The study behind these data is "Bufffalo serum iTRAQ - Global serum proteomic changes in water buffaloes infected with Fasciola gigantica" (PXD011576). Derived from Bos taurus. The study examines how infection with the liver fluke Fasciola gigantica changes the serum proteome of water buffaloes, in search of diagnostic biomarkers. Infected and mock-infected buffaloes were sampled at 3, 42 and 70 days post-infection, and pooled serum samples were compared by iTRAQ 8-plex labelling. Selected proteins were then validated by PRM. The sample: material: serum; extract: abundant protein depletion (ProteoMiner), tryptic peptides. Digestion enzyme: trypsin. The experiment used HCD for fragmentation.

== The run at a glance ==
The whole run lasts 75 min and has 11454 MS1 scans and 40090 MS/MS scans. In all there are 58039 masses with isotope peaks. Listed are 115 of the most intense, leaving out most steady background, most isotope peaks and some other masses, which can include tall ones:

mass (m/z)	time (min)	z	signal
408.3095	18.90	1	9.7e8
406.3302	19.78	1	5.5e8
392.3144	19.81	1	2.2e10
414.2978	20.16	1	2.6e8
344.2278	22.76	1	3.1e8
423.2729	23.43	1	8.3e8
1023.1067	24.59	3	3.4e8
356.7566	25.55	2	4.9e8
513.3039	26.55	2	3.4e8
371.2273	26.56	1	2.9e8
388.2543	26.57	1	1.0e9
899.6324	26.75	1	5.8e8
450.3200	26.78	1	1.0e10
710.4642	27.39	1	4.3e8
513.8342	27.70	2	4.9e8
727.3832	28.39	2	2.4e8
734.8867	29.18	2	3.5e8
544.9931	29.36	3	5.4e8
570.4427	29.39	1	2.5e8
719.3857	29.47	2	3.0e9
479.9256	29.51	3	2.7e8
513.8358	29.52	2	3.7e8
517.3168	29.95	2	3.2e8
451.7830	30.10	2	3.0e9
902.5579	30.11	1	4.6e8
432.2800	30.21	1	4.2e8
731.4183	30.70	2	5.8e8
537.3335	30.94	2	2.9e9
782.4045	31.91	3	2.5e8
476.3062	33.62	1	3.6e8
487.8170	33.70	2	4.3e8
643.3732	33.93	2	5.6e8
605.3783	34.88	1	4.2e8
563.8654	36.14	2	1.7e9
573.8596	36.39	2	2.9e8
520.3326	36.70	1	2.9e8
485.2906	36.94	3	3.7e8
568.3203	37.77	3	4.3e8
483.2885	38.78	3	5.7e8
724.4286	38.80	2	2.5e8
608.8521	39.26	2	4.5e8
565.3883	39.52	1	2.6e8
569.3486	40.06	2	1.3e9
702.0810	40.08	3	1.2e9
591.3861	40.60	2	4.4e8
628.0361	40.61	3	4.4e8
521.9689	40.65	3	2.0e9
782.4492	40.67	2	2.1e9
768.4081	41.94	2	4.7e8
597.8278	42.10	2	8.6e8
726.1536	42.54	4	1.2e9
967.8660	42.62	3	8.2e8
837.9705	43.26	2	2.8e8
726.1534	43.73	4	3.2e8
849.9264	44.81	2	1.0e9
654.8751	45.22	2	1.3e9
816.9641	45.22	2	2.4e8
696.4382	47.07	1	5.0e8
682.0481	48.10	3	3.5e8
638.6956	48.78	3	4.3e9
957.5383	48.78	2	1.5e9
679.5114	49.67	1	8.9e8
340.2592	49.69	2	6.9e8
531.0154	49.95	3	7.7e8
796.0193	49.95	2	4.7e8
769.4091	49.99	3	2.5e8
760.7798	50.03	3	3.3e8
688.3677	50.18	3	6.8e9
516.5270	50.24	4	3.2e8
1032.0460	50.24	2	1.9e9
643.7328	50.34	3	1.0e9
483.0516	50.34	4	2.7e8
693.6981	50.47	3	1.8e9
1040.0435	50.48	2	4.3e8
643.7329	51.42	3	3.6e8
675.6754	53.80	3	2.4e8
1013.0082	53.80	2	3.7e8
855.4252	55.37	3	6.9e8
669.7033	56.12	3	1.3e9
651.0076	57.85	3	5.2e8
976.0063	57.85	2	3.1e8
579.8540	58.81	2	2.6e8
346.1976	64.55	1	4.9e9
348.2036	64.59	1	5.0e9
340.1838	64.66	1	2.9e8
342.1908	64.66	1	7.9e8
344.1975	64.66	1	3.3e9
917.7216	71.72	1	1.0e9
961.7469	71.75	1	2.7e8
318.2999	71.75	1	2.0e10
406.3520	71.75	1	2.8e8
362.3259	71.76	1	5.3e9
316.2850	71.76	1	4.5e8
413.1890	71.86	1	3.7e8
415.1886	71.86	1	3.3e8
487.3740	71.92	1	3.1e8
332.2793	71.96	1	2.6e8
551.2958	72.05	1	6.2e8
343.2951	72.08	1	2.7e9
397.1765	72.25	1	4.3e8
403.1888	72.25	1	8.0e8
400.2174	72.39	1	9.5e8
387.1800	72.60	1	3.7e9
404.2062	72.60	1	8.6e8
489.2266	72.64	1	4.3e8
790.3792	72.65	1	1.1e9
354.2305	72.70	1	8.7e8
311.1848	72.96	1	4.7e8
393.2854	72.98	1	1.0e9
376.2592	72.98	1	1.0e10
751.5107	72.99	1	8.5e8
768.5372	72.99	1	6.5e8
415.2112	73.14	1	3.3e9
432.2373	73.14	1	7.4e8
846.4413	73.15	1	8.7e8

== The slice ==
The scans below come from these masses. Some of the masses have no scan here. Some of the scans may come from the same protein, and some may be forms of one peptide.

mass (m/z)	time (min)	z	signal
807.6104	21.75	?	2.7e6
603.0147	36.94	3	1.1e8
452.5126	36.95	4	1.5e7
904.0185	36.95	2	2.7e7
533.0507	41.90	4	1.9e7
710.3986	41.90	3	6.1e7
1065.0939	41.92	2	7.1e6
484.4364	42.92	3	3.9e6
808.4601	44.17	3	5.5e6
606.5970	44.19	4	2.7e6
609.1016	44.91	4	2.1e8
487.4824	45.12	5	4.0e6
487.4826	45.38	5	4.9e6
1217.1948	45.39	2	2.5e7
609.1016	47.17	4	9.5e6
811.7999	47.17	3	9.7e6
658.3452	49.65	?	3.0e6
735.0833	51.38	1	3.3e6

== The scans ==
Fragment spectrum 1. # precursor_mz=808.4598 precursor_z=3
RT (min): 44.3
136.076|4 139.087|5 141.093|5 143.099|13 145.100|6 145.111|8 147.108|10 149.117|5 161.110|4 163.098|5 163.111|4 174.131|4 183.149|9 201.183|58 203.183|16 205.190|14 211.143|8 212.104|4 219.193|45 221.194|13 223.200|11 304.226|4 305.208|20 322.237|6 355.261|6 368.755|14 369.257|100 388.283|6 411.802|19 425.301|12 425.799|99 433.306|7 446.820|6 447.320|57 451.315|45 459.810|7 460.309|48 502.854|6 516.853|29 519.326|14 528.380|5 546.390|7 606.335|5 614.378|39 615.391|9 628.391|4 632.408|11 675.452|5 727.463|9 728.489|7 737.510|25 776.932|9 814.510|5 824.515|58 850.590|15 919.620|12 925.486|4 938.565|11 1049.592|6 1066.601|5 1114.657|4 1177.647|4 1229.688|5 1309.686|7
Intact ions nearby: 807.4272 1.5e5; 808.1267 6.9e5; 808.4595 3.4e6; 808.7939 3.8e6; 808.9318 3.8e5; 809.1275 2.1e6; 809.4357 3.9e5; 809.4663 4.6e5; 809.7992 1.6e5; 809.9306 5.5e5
Candidate: [+304.2054]-K[+304.2054]IC[+47.9847]LDQQNPLYK[+304.2054] (weak)
Source protein: Multifunctional fusion protein (PPBP, F1MD83, Bos taurus), if the peptide is right
Interpreted peaks: 451.315 (y1), 614.378 (y2), 727.463 (y3), 824.515 (y4), 938.565 (y5), 1066.601 (y6), 1309.686 (y8), 737.510 (b1), 369.257 (b1²⁺), 850.590 (b2), 425.799 (b2²⁺), 1114.657 (b4), 1229.688 (b5), 433.306 (y1-H2O), 1049.592 (y6-NH3), 1177.647 (y7-NH3), 606.335 (b5-H2O²⁺), 183.149 (int PL-CO), 211.143 (int PL), 136.076 (imm Y), 305.208 (tag ion)

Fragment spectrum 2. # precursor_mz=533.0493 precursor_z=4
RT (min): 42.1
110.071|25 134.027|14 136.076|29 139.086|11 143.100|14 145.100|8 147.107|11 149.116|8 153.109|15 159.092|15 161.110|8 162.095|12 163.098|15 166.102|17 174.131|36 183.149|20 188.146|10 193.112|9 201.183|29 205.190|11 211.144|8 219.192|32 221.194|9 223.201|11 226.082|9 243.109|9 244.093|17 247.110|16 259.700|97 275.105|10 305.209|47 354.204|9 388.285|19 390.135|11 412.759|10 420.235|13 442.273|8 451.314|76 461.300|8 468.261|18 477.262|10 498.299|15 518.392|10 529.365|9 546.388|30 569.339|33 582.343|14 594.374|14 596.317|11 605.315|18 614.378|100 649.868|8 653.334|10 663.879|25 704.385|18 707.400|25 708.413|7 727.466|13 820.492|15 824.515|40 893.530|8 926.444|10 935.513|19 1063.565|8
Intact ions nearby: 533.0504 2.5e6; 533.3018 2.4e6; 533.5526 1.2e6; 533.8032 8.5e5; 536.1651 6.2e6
Candidate: K[+304.2054]IC[+58.0055]LDQQNPLYK[+304.2054] (weak); else [+304.2054]-KIC[+58.0055]LDQQNPLYK[+304.2054] (very weak)
Positional isomers that this scan does not fully resolve.
Source protein: Multifunctional fusion protein (PPBP, F1MD83, Bos taurus)
Interpreted peaks (first sequence): 451.314 (y1), 614.378 (y2), 727.466 (y3), 824.515 (y4), 412.759 (y4²⁺), 546.388 (b2), 707.400 (b3), 354.204 (b3²⁺), 820.492 (b4), 935.513 (b5), 468.261 (b5²⁺), 1063.565 (b6), 596.317 (b7²⁺), 653.334 (b8²⁺), 529.365 (b2-NH3), 518.392 (a2), 136.076 (imm Y), 305.209 (tag ion)

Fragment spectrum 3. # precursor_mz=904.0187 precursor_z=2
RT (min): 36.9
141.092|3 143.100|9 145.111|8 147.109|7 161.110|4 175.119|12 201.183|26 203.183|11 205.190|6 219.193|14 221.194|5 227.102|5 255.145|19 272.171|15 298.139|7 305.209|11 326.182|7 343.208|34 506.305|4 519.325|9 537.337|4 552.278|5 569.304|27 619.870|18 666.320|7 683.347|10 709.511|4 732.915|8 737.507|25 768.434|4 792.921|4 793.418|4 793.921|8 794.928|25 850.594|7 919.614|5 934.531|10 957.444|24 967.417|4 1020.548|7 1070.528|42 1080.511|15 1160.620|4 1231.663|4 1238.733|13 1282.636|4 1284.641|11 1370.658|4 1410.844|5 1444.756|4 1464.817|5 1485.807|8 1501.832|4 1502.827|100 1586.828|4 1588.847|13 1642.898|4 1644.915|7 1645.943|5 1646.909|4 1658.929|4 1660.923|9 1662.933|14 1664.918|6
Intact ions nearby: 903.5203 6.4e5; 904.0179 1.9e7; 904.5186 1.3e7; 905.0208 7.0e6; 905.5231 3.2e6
Candidate: not identified

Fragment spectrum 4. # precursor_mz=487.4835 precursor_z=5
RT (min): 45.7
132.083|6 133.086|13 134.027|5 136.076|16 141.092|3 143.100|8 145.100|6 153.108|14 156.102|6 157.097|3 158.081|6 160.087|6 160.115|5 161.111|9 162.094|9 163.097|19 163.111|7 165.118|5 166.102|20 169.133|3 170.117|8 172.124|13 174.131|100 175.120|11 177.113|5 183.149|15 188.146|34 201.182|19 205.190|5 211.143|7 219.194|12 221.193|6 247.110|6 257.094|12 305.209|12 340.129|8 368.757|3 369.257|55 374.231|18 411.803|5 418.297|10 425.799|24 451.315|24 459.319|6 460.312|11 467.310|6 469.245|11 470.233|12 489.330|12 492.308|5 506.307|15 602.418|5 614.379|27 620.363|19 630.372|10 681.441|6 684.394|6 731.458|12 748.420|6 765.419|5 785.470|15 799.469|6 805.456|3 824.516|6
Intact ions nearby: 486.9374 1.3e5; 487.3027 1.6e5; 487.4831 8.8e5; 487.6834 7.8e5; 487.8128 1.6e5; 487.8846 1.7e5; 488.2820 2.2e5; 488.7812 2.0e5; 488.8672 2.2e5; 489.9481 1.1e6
Candidate: [+304.2054]-K[+304.2054]IC[+58.0055]LDQQNPLYK[+304.2054] (strong)
Source protein: Multifunctional fusion protein (PPBP, F1MD83, Bos taurus)
Interpreted peaks: 451.315 (y1), 614.379 (y2), 824.516 (y4), 369.257 (b1²⁺), 425.799 (b2²⁺), 506.307 (b3²⁺), 620.363 (b5²⁺), 684.394 (b6²⁺), 748.420 (b7²⁺), 136.076 (imm Y), 305.209 (tag ion)

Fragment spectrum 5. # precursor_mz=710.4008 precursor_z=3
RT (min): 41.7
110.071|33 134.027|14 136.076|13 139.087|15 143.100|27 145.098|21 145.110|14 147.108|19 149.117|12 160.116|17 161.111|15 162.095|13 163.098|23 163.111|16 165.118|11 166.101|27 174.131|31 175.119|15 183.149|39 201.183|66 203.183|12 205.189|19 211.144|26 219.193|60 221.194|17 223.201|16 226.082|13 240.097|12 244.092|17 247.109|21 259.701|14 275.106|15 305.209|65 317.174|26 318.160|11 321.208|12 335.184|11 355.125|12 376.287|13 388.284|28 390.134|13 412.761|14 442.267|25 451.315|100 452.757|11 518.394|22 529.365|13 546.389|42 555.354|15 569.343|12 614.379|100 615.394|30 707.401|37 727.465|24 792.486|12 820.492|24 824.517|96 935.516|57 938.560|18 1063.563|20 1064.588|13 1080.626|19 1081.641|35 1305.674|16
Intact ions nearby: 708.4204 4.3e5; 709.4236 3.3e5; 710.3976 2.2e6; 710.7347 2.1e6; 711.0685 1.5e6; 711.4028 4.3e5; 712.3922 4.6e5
Compared with scan 4, the neutral mass is about 304.20 Da lighter. Shared peaks include scan 4's y1, y2 and y4.
Candidate: K[+304.2054]IC[+58.0055]LDQQNPLYK[+304.2054] (strong)
Source protein: Multifunctional fusion protein (PPBP, F1MD83, Bos taurus)
Interpreted peaks: 451.315 (y1), 614.379 (y2), 727.465 (y3), 824.517 (y4), 412.761 (y4²⁺), 938.560 (y5), 546.389 (b2), 707.401 (b3), 820.492 (b4), 935.516 (b5), 1063.563 (b6), 1305.674 (b8), 529.365 (b2-NH3), 518.394 (a2), 390.134 (int C[+58.0055]LD), 136.076 (imm Y), 305.209 (tag ion)

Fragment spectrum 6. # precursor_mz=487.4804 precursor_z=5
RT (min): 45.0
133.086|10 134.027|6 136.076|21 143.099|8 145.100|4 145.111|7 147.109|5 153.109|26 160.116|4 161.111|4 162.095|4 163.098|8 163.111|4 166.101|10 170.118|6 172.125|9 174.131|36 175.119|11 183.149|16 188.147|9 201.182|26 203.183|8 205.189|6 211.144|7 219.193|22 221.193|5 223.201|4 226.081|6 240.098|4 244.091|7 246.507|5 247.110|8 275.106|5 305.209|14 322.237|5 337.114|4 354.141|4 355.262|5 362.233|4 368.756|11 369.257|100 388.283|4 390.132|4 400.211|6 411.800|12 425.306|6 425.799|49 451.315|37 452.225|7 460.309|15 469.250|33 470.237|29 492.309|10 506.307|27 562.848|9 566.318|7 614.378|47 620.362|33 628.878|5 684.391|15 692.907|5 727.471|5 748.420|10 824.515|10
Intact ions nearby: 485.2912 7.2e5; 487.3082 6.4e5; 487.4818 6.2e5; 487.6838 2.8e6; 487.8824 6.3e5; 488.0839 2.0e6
The same precursor as scan 4. Recurring here: scan 4's b2²⁺, b3²⁺, b5²⁺, b6²⁺, b7²⁺, y1, y2 and y4.
Candidate: [+304.2054]-K[+304.2054]IC[+58.0055]LDQQNPLYK[+304.2054] (strong)
Source protein: Multifunctional fusion protein (PPBP, F1MD83, Bos taurus)
Interpreted peaks: 451.315 (y1), 614.378 (y2), 824.515 (y4), 369.257 (b1²⁺), 425.799 (b2²⁺), 506.307 (b3²⁺), 562.848 (b4²⁺), 620.362 (b5²⁺), 684.391 (b6²⁺), 748.420 (b7²⁺), 183.149 (int PL-CO), 211.144 (int PL), 244.091 (int DQ), 247.110 (int IC[+58.0055]-CO), 275.106 (int IC[+58.0055]), 390.132 (int C[+58.0055]LD), 136.076 (imm Y), 305.209 (tag ion)

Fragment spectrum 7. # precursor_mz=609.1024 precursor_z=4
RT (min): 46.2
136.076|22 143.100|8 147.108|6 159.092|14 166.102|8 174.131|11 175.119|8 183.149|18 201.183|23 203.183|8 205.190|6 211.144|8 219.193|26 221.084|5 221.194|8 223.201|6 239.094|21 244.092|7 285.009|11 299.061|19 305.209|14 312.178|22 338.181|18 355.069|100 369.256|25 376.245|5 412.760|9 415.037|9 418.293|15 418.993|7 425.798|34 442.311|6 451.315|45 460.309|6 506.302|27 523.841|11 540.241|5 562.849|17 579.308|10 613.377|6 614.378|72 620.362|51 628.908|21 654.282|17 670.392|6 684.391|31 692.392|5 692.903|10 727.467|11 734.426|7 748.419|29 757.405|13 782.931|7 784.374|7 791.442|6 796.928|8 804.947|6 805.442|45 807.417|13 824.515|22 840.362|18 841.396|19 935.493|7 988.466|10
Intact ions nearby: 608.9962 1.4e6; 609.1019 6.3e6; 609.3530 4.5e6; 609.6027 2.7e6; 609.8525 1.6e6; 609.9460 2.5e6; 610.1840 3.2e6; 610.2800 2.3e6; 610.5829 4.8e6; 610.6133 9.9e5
The same neutral mass as scan 4, at another charge. The peaks in common include that scan's b2²⁺, b3²⁺, b5²⁺, b6²⁺, b7²⁺, y1, y2 and y4.
Candidate: [+304.2054]-K[+304.2054]IC[+58.0055]LDQQNPLYK[+304.2054] (strong)
Source protein: Multifunctional fusion protein (PPBP, F1MD83, Bos taurus)
Interpreted peaks: 451.315 (y1), 614.378 (y2), 727.467 (y3), 824.515 (y4), 412.760 (y4²⁺), 369.256 (b1²⁺), 425.798 (b2²⁺), 506.302 (b3²⁺), 562.849 (b4²⁺), 620.362 (b5²⁺), 684.391 (b6²⁺), 748.419 (b7²⁺), 805.442 (b8²⁺), 796.928 (b8-NH3²⁺), 183.149 (int PL-CO), 211.144 (int PL), 244.092 (int DQ), 136.076 (imm Y), 305.209 (tag ion)

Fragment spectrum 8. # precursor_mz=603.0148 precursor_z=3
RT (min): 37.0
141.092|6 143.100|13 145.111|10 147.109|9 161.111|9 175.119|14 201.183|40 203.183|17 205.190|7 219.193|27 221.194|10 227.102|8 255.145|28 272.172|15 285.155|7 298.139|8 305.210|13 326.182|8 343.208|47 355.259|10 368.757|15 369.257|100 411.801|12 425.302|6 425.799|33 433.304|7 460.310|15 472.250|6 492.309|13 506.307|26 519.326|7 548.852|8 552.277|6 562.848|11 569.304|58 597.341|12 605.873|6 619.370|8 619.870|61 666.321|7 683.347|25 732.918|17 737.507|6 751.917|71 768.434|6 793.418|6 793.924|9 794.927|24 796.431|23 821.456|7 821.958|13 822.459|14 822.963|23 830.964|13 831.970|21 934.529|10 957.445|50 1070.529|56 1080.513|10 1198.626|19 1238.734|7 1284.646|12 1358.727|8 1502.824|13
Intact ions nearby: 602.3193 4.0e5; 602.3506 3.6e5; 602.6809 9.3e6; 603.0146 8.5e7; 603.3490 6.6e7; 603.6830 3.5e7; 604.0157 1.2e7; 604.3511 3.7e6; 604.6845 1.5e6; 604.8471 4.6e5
Candidate: no peptide assigned

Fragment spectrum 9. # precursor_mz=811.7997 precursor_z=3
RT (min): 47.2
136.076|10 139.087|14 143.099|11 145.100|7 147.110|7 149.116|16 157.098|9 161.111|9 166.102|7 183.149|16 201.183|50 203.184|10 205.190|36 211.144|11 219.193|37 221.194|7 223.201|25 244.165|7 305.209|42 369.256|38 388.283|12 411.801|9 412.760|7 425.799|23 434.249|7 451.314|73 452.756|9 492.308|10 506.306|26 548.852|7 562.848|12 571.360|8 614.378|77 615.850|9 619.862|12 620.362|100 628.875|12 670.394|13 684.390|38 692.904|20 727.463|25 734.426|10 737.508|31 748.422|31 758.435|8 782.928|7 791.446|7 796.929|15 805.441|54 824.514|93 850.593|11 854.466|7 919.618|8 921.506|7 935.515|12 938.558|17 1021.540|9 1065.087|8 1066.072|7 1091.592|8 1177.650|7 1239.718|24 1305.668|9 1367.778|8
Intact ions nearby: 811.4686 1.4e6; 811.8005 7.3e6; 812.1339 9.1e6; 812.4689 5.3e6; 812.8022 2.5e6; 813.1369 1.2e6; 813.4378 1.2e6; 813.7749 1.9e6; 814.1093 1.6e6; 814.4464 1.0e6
Same neutral mass as scan 7, at another charge. Recurring here: that scan's b6²⁺, b7²⁺, b8²⁺, y1, y2, y3, y4 and y4²⁺.
Candidate: [+304.2054]-K[+304.2054]IC[+58.0055]LDQQNPLYK[+304.2054] (strong)
Source protein: Multifunctional fusion protein (PPBP, F1MD83, Bos taurus)
Interpreted peaks: 451.314 (y1), 614.378 (y2), 727.463 (y3), 824.514 (y4), 412.760 (y4²⁺), 938.558 (y5), 737.508 (b1), 369.256 (b1²⁺), 850.593 (b2), 425.799 (b2²⁺), 506.306 (b3²⁺), 562.848 (b4²⁺), 1239.718 (b5), 620.362 (b5²⁺), 1367.778 (b6), 684.390 (b6²⁺), 748.422 (b7²⁺), 805.441 (b8²⁺), 1177.650 (y7-NH3), 796.929 (b8-NH3²⁺), 183.149 (int PL-CO), 211.144 (int PL), 136.076 (imm Y), 305.209 (tag ion)

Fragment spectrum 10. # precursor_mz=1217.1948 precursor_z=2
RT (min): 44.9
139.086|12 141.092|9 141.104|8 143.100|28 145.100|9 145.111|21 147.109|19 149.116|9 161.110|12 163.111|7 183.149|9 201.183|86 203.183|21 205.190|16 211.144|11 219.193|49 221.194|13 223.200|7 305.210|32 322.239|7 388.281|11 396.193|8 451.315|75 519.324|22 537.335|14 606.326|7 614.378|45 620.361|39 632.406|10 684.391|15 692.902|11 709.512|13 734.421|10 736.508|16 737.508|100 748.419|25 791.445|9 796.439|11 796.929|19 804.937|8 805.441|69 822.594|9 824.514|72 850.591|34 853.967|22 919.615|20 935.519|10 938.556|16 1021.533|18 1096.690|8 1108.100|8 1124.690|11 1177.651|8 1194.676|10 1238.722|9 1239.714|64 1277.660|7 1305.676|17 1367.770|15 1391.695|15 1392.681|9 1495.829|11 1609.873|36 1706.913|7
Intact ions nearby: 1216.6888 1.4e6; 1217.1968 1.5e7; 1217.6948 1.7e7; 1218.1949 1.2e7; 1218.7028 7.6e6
Same neutral mass as scan 9, in a different charge state, but 2 min earlier. The peaks in common include scan 9's b6, b6²⁺, b7²⁺, b8²⁺, y1, y2, y4 and y5.
Candidate: [+304.2054]-K[+304.2054]IC[+58.0055]LDQQNPLYK[+304.2054] (strong)
Source protein: Multifunctional fusion protein (PPBP, F1MD83, Bos taurus)
Interpreted peaks: 451.315 (y1), 614.378 (y2), 824.514 (y4), 938.556 (y5), 1194.676 (y7), 737.508 (b1), 850.591 (b2), 1124.690 (b4), 1239.714 (b5), 1367.770 (b6), 684.391 (b6²⁺), 1495.829 (b7), 748.419 (b7²⁺), 1609.873 (b8), 805.441 (b8²⁺), 1706.913 (b9), 853.967 (b9²⁺), 1177.651 (y7-NH3), 796.439 (b8-H2O²⁺), 796.929 (b8-NH3²⁺), 709.512 (a1), 822.594 (a2), 1096.690 (a4), 183.149 (int PL-CO), 211.144 (int PL), 305.210 (tag ion)

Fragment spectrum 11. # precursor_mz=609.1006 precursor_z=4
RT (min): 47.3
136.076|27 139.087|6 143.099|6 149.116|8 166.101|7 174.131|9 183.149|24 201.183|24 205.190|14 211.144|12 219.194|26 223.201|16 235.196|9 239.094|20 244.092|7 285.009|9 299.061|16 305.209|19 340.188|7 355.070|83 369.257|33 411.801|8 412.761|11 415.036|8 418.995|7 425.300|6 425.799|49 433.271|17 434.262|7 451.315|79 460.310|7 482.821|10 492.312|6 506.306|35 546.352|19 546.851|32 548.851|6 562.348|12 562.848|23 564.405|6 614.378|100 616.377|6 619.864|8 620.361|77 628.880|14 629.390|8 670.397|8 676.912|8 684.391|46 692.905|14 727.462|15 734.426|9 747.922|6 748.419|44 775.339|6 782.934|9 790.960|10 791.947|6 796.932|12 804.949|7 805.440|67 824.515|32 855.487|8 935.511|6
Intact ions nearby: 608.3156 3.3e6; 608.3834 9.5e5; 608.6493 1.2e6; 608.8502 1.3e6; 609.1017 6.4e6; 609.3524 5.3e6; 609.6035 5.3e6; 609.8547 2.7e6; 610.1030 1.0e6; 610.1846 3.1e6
Same neutral mass as scan 10, in a different charge state, but 2 min later. Shared peaks include scan 10's b6²⁺, b7²⁺, b8²⁺, y1, y2 and y4.
Candidate: [+304.2054]-K[+304.2054]IC[+58.0055]LDQQNPLYK[+304.2054] (strong)
Source protein: Multifunctional fusion protein (PPBP, F1MD83, Bos taurus)
Interpreted peaks: 451.315 (y1), 614.378 (y2), 727.462 (y3), 824.515 (y4), 412.761 (y4²⁺), 369.257 (b1²⁺), 425.799 (b2²⁺), 506.306 (b3²⁺), 562.848 (b4²⁺), 620.361 (b5²⁺), 684.391 (b6²⁺), 748.419 (b7²⁺), 805.440 (b8²⁺), 796.932 (b8-NH3²⁺), 183.149 (int PL-CO), 211.144 (int PL), 244.092 (int DQ), 136.076 (imm Y), 305.209 (tag ion)

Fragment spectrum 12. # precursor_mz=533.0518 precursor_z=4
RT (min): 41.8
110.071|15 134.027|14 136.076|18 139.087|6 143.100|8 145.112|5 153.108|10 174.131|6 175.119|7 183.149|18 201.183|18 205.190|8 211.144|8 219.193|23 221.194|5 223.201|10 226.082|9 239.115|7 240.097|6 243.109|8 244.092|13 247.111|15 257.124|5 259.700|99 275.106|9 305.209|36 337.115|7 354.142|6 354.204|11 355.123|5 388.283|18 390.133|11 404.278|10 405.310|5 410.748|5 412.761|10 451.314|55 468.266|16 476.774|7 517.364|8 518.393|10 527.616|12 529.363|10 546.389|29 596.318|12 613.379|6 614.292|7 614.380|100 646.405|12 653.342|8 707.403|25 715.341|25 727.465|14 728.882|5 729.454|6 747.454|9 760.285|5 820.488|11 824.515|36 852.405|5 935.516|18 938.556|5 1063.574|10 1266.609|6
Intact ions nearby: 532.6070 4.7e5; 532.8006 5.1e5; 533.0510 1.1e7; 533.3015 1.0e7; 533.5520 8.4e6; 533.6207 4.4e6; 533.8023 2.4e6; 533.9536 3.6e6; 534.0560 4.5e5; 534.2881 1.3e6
Same neutral mass as scan 5, at another charge and at about the same time. A modification may sit on another residue here, which would move the fragments between the two sites. Recurring here: that scan's b5, b6, y1, y2, y3, y4, y4²⁺ and y5.
Candidate: [+304.2054]-KIC[+58.0055]LDQQNPLYK[+304.2054] (weak); else K[+304.2054]IC[+58.0055]LDQQNPLYK[+304.2054] (very weak)
Positional isomers that this scan does not fully resolve.
Source protein: Multifunctional fusion protein (PPBP, F1MD83, Bos taurus)
Interpreted peaks (first sequence): 451.314 (y1), 614.380 (y2), 727.465 (y3), 824.515 (y4), 412.761 (y4²⁺), 938.556 (y5), 546.389 (b2), 707.403 (b3), 354.204 (b3²⁺), 820.488 (b4), 410.748 (b4²⁺), 935.516 (b5), 468.266 (b5²⁺), 1063.574 (b6), 596.318 (b7²⁺), 653.342 (b8²⁺), 529.363 (b2-NH3), 405.310 (a1), 518.393 (a2), 183.149 (int PL-CO), 211.144 (int PL), 243.109 (int QN), 244.092 (int DQ), 247.111 (int IC[+58.0055]-CO), 257.124 (int QQ), 275.106 (int IC[+58.0055]), 390.133 (int C[+58.0055]LD), 136.076 (imm Y), 305.209 (tag ion)

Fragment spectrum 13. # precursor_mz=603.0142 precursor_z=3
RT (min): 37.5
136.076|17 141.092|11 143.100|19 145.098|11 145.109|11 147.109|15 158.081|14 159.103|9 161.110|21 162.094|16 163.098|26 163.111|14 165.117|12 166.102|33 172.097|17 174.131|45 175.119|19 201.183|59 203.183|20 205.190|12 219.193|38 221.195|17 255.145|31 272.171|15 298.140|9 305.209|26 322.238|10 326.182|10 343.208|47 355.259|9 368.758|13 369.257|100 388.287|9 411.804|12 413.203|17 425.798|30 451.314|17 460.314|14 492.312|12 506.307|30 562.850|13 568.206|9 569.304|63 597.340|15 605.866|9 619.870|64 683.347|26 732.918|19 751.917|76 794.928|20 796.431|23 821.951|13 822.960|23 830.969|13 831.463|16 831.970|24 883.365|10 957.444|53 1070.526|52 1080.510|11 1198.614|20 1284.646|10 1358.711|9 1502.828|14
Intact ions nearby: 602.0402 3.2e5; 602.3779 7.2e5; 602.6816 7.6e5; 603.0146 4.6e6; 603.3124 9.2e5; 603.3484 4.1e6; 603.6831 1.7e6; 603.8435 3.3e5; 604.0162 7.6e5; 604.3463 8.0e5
Candidate: no reliable match

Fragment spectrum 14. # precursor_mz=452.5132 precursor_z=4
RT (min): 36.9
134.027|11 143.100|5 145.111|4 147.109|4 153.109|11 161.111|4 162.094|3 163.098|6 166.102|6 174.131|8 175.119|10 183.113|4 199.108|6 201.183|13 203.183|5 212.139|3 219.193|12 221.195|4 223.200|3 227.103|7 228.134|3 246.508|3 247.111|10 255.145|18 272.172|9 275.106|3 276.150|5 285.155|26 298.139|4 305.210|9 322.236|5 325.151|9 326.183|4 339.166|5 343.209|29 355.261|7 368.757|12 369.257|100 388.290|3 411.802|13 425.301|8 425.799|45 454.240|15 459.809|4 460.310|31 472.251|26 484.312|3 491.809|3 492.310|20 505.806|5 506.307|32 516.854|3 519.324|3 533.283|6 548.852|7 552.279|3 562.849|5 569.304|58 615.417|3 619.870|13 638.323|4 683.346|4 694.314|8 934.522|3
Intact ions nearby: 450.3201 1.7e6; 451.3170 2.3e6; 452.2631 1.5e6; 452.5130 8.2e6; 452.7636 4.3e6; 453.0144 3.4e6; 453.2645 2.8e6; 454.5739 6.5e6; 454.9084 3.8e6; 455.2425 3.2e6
Candidate: none found

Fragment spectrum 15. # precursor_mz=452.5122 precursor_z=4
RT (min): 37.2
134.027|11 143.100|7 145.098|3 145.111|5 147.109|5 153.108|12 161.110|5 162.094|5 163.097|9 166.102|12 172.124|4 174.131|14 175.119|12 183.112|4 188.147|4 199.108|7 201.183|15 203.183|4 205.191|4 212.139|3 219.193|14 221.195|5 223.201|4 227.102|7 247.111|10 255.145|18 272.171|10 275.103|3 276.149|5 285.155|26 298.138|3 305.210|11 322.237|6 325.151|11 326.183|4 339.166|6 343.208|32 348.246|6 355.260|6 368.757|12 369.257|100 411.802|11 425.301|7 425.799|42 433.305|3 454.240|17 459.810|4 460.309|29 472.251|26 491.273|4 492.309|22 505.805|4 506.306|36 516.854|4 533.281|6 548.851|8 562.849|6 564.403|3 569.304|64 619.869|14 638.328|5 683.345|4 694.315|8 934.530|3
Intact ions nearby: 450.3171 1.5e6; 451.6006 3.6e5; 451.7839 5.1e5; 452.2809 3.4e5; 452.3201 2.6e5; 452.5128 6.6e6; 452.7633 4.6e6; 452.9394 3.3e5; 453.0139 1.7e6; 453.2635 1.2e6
Candidate: none found

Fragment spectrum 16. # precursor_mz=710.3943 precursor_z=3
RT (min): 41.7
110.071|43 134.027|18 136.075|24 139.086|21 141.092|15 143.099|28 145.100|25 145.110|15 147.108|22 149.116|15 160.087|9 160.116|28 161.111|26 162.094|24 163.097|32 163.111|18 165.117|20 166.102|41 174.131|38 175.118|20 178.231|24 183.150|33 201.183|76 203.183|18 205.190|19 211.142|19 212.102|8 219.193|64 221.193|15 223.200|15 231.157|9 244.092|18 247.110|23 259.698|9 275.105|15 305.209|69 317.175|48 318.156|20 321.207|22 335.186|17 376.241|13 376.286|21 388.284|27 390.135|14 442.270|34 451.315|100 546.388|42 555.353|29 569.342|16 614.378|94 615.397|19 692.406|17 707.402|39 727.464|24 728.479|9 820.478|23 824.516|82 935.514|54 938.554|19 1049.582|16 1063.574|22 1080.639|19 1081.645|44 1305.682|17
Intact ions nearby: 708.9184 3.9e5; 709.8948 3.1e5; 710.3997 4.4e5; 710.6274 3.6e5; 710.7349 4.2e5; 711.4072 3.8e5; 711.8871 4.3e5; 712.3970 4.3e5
The same precursor as scan 5 and at about the same time. The peaks in common include scan 5's b5, b6, b8, y1, y2, y3, y4 and y5.
Candidate: K[+304.2054]IC[+58.0055]LDQQNPLYK[+304.2054] (strong)
Source protein: Multifunctional fusion protein (PPBP, F1MD83, Bos taurus)
Interpreted peaks: 451.315 (y1), 614.378 (y2), 727.464 (y3), 824.516 (y4), 938.554 (y5), 546.388 (b2), 707.402 (b3), 820.478 (b4), 935.514 (b5), 1063.574 (b6), 1305.682 (b8), 1049.582 (y6-NH3), 136.075 (imm Y), 305.209 (tag ion)

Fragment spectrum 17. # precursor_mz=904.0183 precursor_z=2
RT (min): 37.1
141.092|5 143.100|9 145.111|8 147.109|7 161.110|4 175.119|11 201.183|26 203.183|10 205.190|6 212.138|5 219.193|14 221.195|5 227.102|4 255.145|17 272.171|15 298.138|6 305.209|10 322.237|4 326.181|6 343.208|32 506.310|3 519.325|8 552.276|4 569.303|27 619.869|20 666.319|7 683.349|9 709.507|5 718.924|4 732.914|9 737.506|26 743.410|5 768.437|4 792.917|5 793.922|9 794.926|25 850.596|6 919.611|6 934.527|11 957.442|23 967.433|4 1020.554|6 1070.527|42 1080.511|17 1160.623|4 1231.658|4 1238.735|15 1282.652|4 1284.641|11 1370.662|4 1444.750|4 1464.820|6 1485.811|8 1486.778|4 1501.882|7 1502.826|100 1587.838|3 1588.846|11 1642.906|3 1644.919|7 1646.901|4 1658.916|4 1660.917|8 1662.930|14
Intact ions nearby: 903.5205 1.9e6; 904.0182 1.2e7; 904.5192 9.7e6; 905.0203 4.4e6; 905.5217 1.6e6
Candidate: unknown

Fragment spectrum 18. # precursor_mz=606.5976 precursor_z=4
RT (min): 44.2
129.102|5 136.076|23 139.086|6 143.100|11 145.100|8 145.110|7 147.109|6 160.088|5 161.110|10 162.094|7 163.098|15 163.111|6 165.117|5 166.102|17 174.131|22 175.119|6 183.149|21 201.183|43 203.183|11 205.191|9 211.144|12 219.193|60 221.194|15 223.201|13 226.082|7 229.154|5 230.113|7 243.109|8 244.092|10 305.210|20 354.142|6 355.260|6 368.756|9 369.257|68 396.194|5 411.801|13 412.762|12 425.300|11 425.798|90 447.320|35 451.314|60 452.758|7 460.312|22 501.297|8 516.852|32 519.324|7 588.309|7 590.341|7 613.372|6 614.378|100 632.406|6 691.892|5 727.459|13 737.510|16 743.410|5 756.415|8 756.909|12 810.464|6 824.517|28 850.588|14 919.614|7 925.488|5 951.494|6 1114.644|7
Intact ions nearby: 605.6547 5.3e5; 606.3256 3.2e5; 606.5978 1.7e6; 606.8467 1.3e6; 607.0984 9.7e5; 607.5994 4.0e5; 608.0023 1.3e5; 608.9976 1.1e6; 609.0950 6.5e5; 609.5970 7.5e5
Candidate: [+304.2054]-K[+304.2054]IC[+47.9847]LDQQNPLYK[+304.2054] (weak)
Source protein: Multifunctional fusion protein (PPBP, F1MD83, Bos taurus), if the peptide is right
Interpreted peaks: 451.314 (y1), 614.378 (y2), 727.459 (y3), 824.517 (y4), 412.762 (y4²⁺), 737.510 (b1), 369.257 (b1²⁺), 850.588 (b2), 425.798 (b2²⁺), 501.297 (b3²⁺), 743.410 (b7²⁺), 183.149 (int PL-CO), 211.144 (int PL), 243.109 (int QN), 244.092 (int DQ), 136.076 (imm Y), 305.210 (tag ion)

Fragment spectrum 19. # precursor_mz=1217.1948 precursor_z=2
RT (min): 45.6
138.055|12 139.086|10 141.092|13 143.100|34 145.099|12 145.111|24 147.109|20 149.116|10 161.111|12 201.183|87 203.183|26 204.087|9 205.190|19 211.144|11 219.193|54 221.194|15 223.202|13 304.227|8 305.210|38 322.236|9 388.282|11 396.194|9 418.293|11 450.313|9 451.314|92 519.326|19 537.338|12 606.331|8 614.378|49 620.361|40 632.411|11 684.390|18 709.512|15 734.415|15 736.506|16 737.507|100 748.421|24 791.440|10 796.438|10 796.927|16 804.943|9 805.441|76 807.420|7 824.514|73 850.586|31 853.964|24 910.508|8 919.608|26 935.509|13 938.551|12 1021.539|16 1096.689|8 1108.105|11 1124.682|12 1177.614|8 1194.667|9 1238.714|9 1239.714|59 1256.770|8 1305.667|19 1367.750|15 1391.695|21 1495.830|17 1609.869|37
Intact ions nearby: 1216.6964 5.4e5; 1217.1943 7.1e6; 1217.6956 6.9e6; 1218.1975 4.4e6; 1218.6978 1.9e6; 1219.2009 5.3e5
Same precursor as scan 10. Shared peaks include scan 10's b8, b8²⁺, b9²⁺, y1, y2, y4, y5 and y7.
Candidate: [+304.2054]-K[+304.2054]IC[+58.0055]LDQQNPLYK[+304.2054] (strong)
Source protein: Multifunctional fusion protein (PPBP, F1MD83, Bos taurus)
Interpreted peaks: 451.314 (y1), 614.378 (y2), 824.514 (y4), 938.551 (y5), 1194.667 (y7), 737.507 (b1), 850.586 (b2), 1124.682 (b4), 1239.714 (b5), 684.390 (b6²⁺), 1495.830 (b7), 748.421 (b7²⁺), 1609.869 (b8), 805.441 (b8²⁺), 853.964 (b9²⁺), 910.508 (b10²⁺), 796.438 (b8-H2O²⁺), 796.927 (b8-NH3²⁺), 709.512 (a1), 1096.689 (a4), 211.144 (int PL), 305.210 (tag ion)

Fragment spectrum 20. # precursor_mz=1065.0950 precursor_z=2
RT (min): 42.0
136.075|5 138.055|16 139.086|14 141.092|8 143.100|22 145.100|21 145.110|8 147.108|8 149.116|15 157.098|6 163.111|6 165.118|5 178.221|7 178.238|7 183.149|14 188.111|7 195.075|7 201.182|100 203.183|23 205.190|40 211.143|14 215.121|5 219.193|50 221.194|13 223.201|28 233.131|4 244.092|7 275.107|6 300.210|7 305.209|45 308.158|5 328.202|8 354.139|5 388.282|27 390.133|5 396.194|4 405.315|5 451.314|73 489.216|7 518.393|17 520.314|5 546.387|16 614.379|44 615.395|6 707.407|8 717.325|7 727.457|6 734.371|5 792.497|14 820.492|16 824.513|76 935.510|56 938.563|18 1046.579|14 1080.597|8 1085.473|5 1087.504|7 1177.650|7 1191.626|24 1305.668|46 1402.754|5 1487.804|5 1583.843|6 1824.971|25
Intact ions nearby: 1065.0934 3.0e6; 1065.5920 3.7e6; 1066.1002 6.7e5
Same neutral mass as scan 5, in a different charge state and at about the same time. Shared peaks include that scan's b4, b5, b8, y1, y2, y3, y4 and y5.
Candidate: K[+304.2054]IC[+58.0055]LDQQNPLYK[+304.2054] (strong)
Source protein: Multifunctional fusion protein (PPBP, F1MD83, Bos taurus)
Interpreted peaks: 451.314 (y1), 614.379 (y2), 727.457 (y3), 824.513 (y4), 938.563 (y5), 546.387 (b2), 707.407 (b3), 820.492 (b4), 935.510 (b5), 1191.626 (b7), 1305.668 (b8), 1177.650 (y7-NH3), 405.315 (a1), 518.393 (a2), 390.133 (int C[+58.0055]LD), 136.075 (imm Y), 305.209 (tag ion)

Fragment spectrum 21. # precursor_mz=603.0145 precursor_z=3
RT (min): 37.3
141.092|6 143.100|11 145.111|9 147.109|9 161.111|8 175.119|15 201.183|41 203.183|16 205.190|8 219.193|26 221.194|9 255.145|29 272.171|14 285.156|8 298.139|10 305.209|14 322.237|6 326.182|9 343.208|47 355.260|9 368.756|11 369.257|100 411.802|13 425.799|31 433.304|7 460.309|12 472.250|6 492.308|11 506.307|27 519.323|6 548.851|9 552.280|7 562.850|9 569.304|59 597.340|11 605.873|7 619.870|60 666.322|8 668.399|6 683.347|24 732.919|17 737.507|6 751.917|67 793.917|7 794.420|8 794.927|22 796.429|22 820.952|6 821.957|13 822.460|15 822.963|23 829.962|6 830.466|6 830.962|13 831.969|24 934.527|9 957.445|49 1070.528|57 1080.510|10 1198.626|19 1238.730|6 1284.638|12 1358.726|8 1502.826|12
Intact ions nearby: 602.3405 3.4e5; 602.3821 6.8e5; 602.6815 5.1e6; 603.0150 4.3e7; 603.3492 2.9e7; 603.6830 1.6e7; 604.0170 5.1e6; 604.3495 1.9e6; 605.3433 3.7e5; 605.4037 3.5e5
Candidate: no reliable match

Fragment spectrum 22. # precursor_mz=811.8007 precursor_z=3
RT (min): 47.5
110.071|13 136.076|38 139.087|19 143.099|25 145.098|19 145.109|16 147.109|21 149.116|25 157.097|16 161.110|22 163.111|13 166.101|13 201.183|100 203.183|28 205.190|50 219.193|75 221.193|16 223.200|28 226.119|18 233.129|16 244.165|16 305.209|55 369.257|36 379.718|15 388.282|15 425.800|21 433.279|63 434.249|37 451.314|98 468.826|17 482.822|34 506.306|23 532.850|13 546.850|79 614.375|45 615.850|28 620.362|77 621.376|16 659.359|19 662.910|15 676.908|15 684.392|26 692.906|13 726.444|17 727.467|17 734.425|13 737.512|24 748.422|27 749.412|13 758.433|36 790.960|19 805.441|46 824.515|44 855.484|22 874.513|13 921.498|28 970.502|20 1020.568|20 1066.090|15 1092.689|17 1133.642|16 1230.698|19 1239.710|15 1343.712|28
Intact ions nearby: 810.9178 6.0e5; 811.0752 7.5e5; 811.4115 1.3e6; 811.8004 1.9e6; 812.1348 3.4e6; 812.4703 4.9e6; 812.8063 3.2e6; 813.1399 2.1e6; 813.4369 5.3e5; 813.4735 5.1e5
The same neutral mass as scan 7, at another charge. The peaks in common include that scan's b5²⁺, b6²⁺, b7²⁺, b8²⁺, y1, y2, y3 and y4.
Candidate: [+304.2054]-K[+304.2054]IC[+58.0055]LDQQNPLYK[+304.2054] (strong)
Source protein: Multifunctional fusion protein (PPBP, F1MD83, Bos taurus)
Interpreted peaks: 451.314 (y1), 614.375 (y2), 727.467 (y3), 824.515 (y4), 737.512 (b1), 369.257 (b1²⁺), 425.800 (b2²⁺), 506.306 (b3²⁺), 1239.710 (b5), 620.362 (b5²⁺), 684.392 (b6²⁺), 748.422 (b7²⁺), 805.441 (b8²⁺), 136.076 (imm Y), 305.209 (tag ion)
Further peaks fit a co-eluting peptide: (+304.21)-QK(+304.21)VQPYLDEFQK(+304.21) (3+), giving 726.444 (y3), 855.484 (y4), 1092.689 (b4), 1343.712 (y8)

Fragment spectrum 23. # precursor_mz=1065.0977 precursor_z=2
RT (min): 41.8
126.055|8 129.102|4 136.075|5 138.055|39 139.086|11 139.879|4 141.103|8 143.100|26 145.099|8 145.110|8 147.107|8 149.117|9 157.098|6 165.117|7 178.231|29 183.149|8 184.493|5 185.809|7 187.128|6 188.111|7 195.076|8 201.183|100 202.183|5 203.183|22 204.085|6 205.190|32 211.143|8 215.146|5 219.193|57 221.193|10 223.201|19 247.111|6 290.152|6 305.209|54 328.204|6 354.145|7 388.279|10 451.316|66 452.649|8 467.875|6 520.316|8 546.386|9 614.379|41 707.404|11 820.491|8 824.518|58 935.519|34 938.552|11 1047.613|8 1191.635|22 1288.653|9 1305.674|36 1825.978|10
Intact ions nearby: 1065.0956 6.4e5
Same neutral mass as scan 5, at another charge and at about the same time. Shared peaks include scan 5's b3, b4, b5, b8, y1, y2, y4 and y5.
Candidate: K[+304.2054]IC[+58.0055]LDQQNPLYK[+304.2054] (moderate); else [+304.2054]-KIC[+58.0055]LDQQNPLYK[+304.2054] (very weak)
Positional isomers that this scan does not fully resolve.
Source protein: Multifunctional fusion protein (PPBP, F1MD83, Bos taurus)
Interpreted peaks (first sequence): 451.316 (y1), 614.379 (y2), 824.518 (y4), 938.552 (y5), 546.386 (b2), 707.404 (b3), 820.491 (b4), 935.519 (b5), 1191.635 (b7), 1305.674 (b8), 1288.653 (b8-NH3), 136.075 (imm Y), 305.209 (tag ion)

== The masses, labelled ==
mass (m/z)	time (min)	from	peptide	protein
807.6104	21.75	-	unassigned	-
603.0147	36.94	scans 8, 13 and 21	unassigned	-
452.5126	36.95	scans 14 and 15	unassigned	-
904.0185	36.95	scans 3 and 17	unassigned	-
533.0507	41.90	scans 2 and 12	[+304.2054]-KIC[+58.0055]LDQQNPLYK[+304.2054] (site uncertain)	PPBP
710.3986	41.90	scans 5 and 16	K[+304.2054]IC[+58.0055]LDQQNPLYK[+304.2054]	PPBP
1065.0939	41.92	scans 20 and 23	K[+304.2054]IC[+58.0055]LDQQNPLYK[+304.2054]	PPBP
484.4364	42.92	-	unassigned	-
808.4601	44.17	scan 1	[+304.2054]-K[+304.2054]IC[+47.9847]LDQQNPLYK[+304.2054] (only a guess)	PPBP, if the peptide is right
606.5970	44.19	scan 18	[+304.2054]-K[+304.2054]IC[+47.9847]LDQQNPLYK[+304.2054] (only a guess)	PPBP, if the peptide is right
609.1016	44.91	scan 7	[+304.2054]-K[+304.2054]IC[+58.0055]LDQQNPLYK[+304.2054]	PPBP
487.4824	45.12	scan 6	[+304.2054]-K[+304.2054]IC[+58.0055]LDQQNPLYK[+304.2054]	PPBP
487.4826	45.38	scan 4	[+304.2054]-K[+304.2054]IC[+58.0055]LDQQNPLYK[+304.2054]	PPBP
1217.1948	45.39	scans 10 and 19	[+304.2054]-K[+304.2054]IC[+58.0055]LDQQNPLYK[+304.2054]	PPBP
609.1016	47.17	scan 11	[+304.2054]-K[+304.2054]IC[+58.0055]LDQQNPLYK[+304.2054]	PPBP
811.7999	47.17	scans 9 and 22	[+304.2054]-K[+304.2054]IC[+58.0055]LDQQNPLYK[+304.2054]	PPBP
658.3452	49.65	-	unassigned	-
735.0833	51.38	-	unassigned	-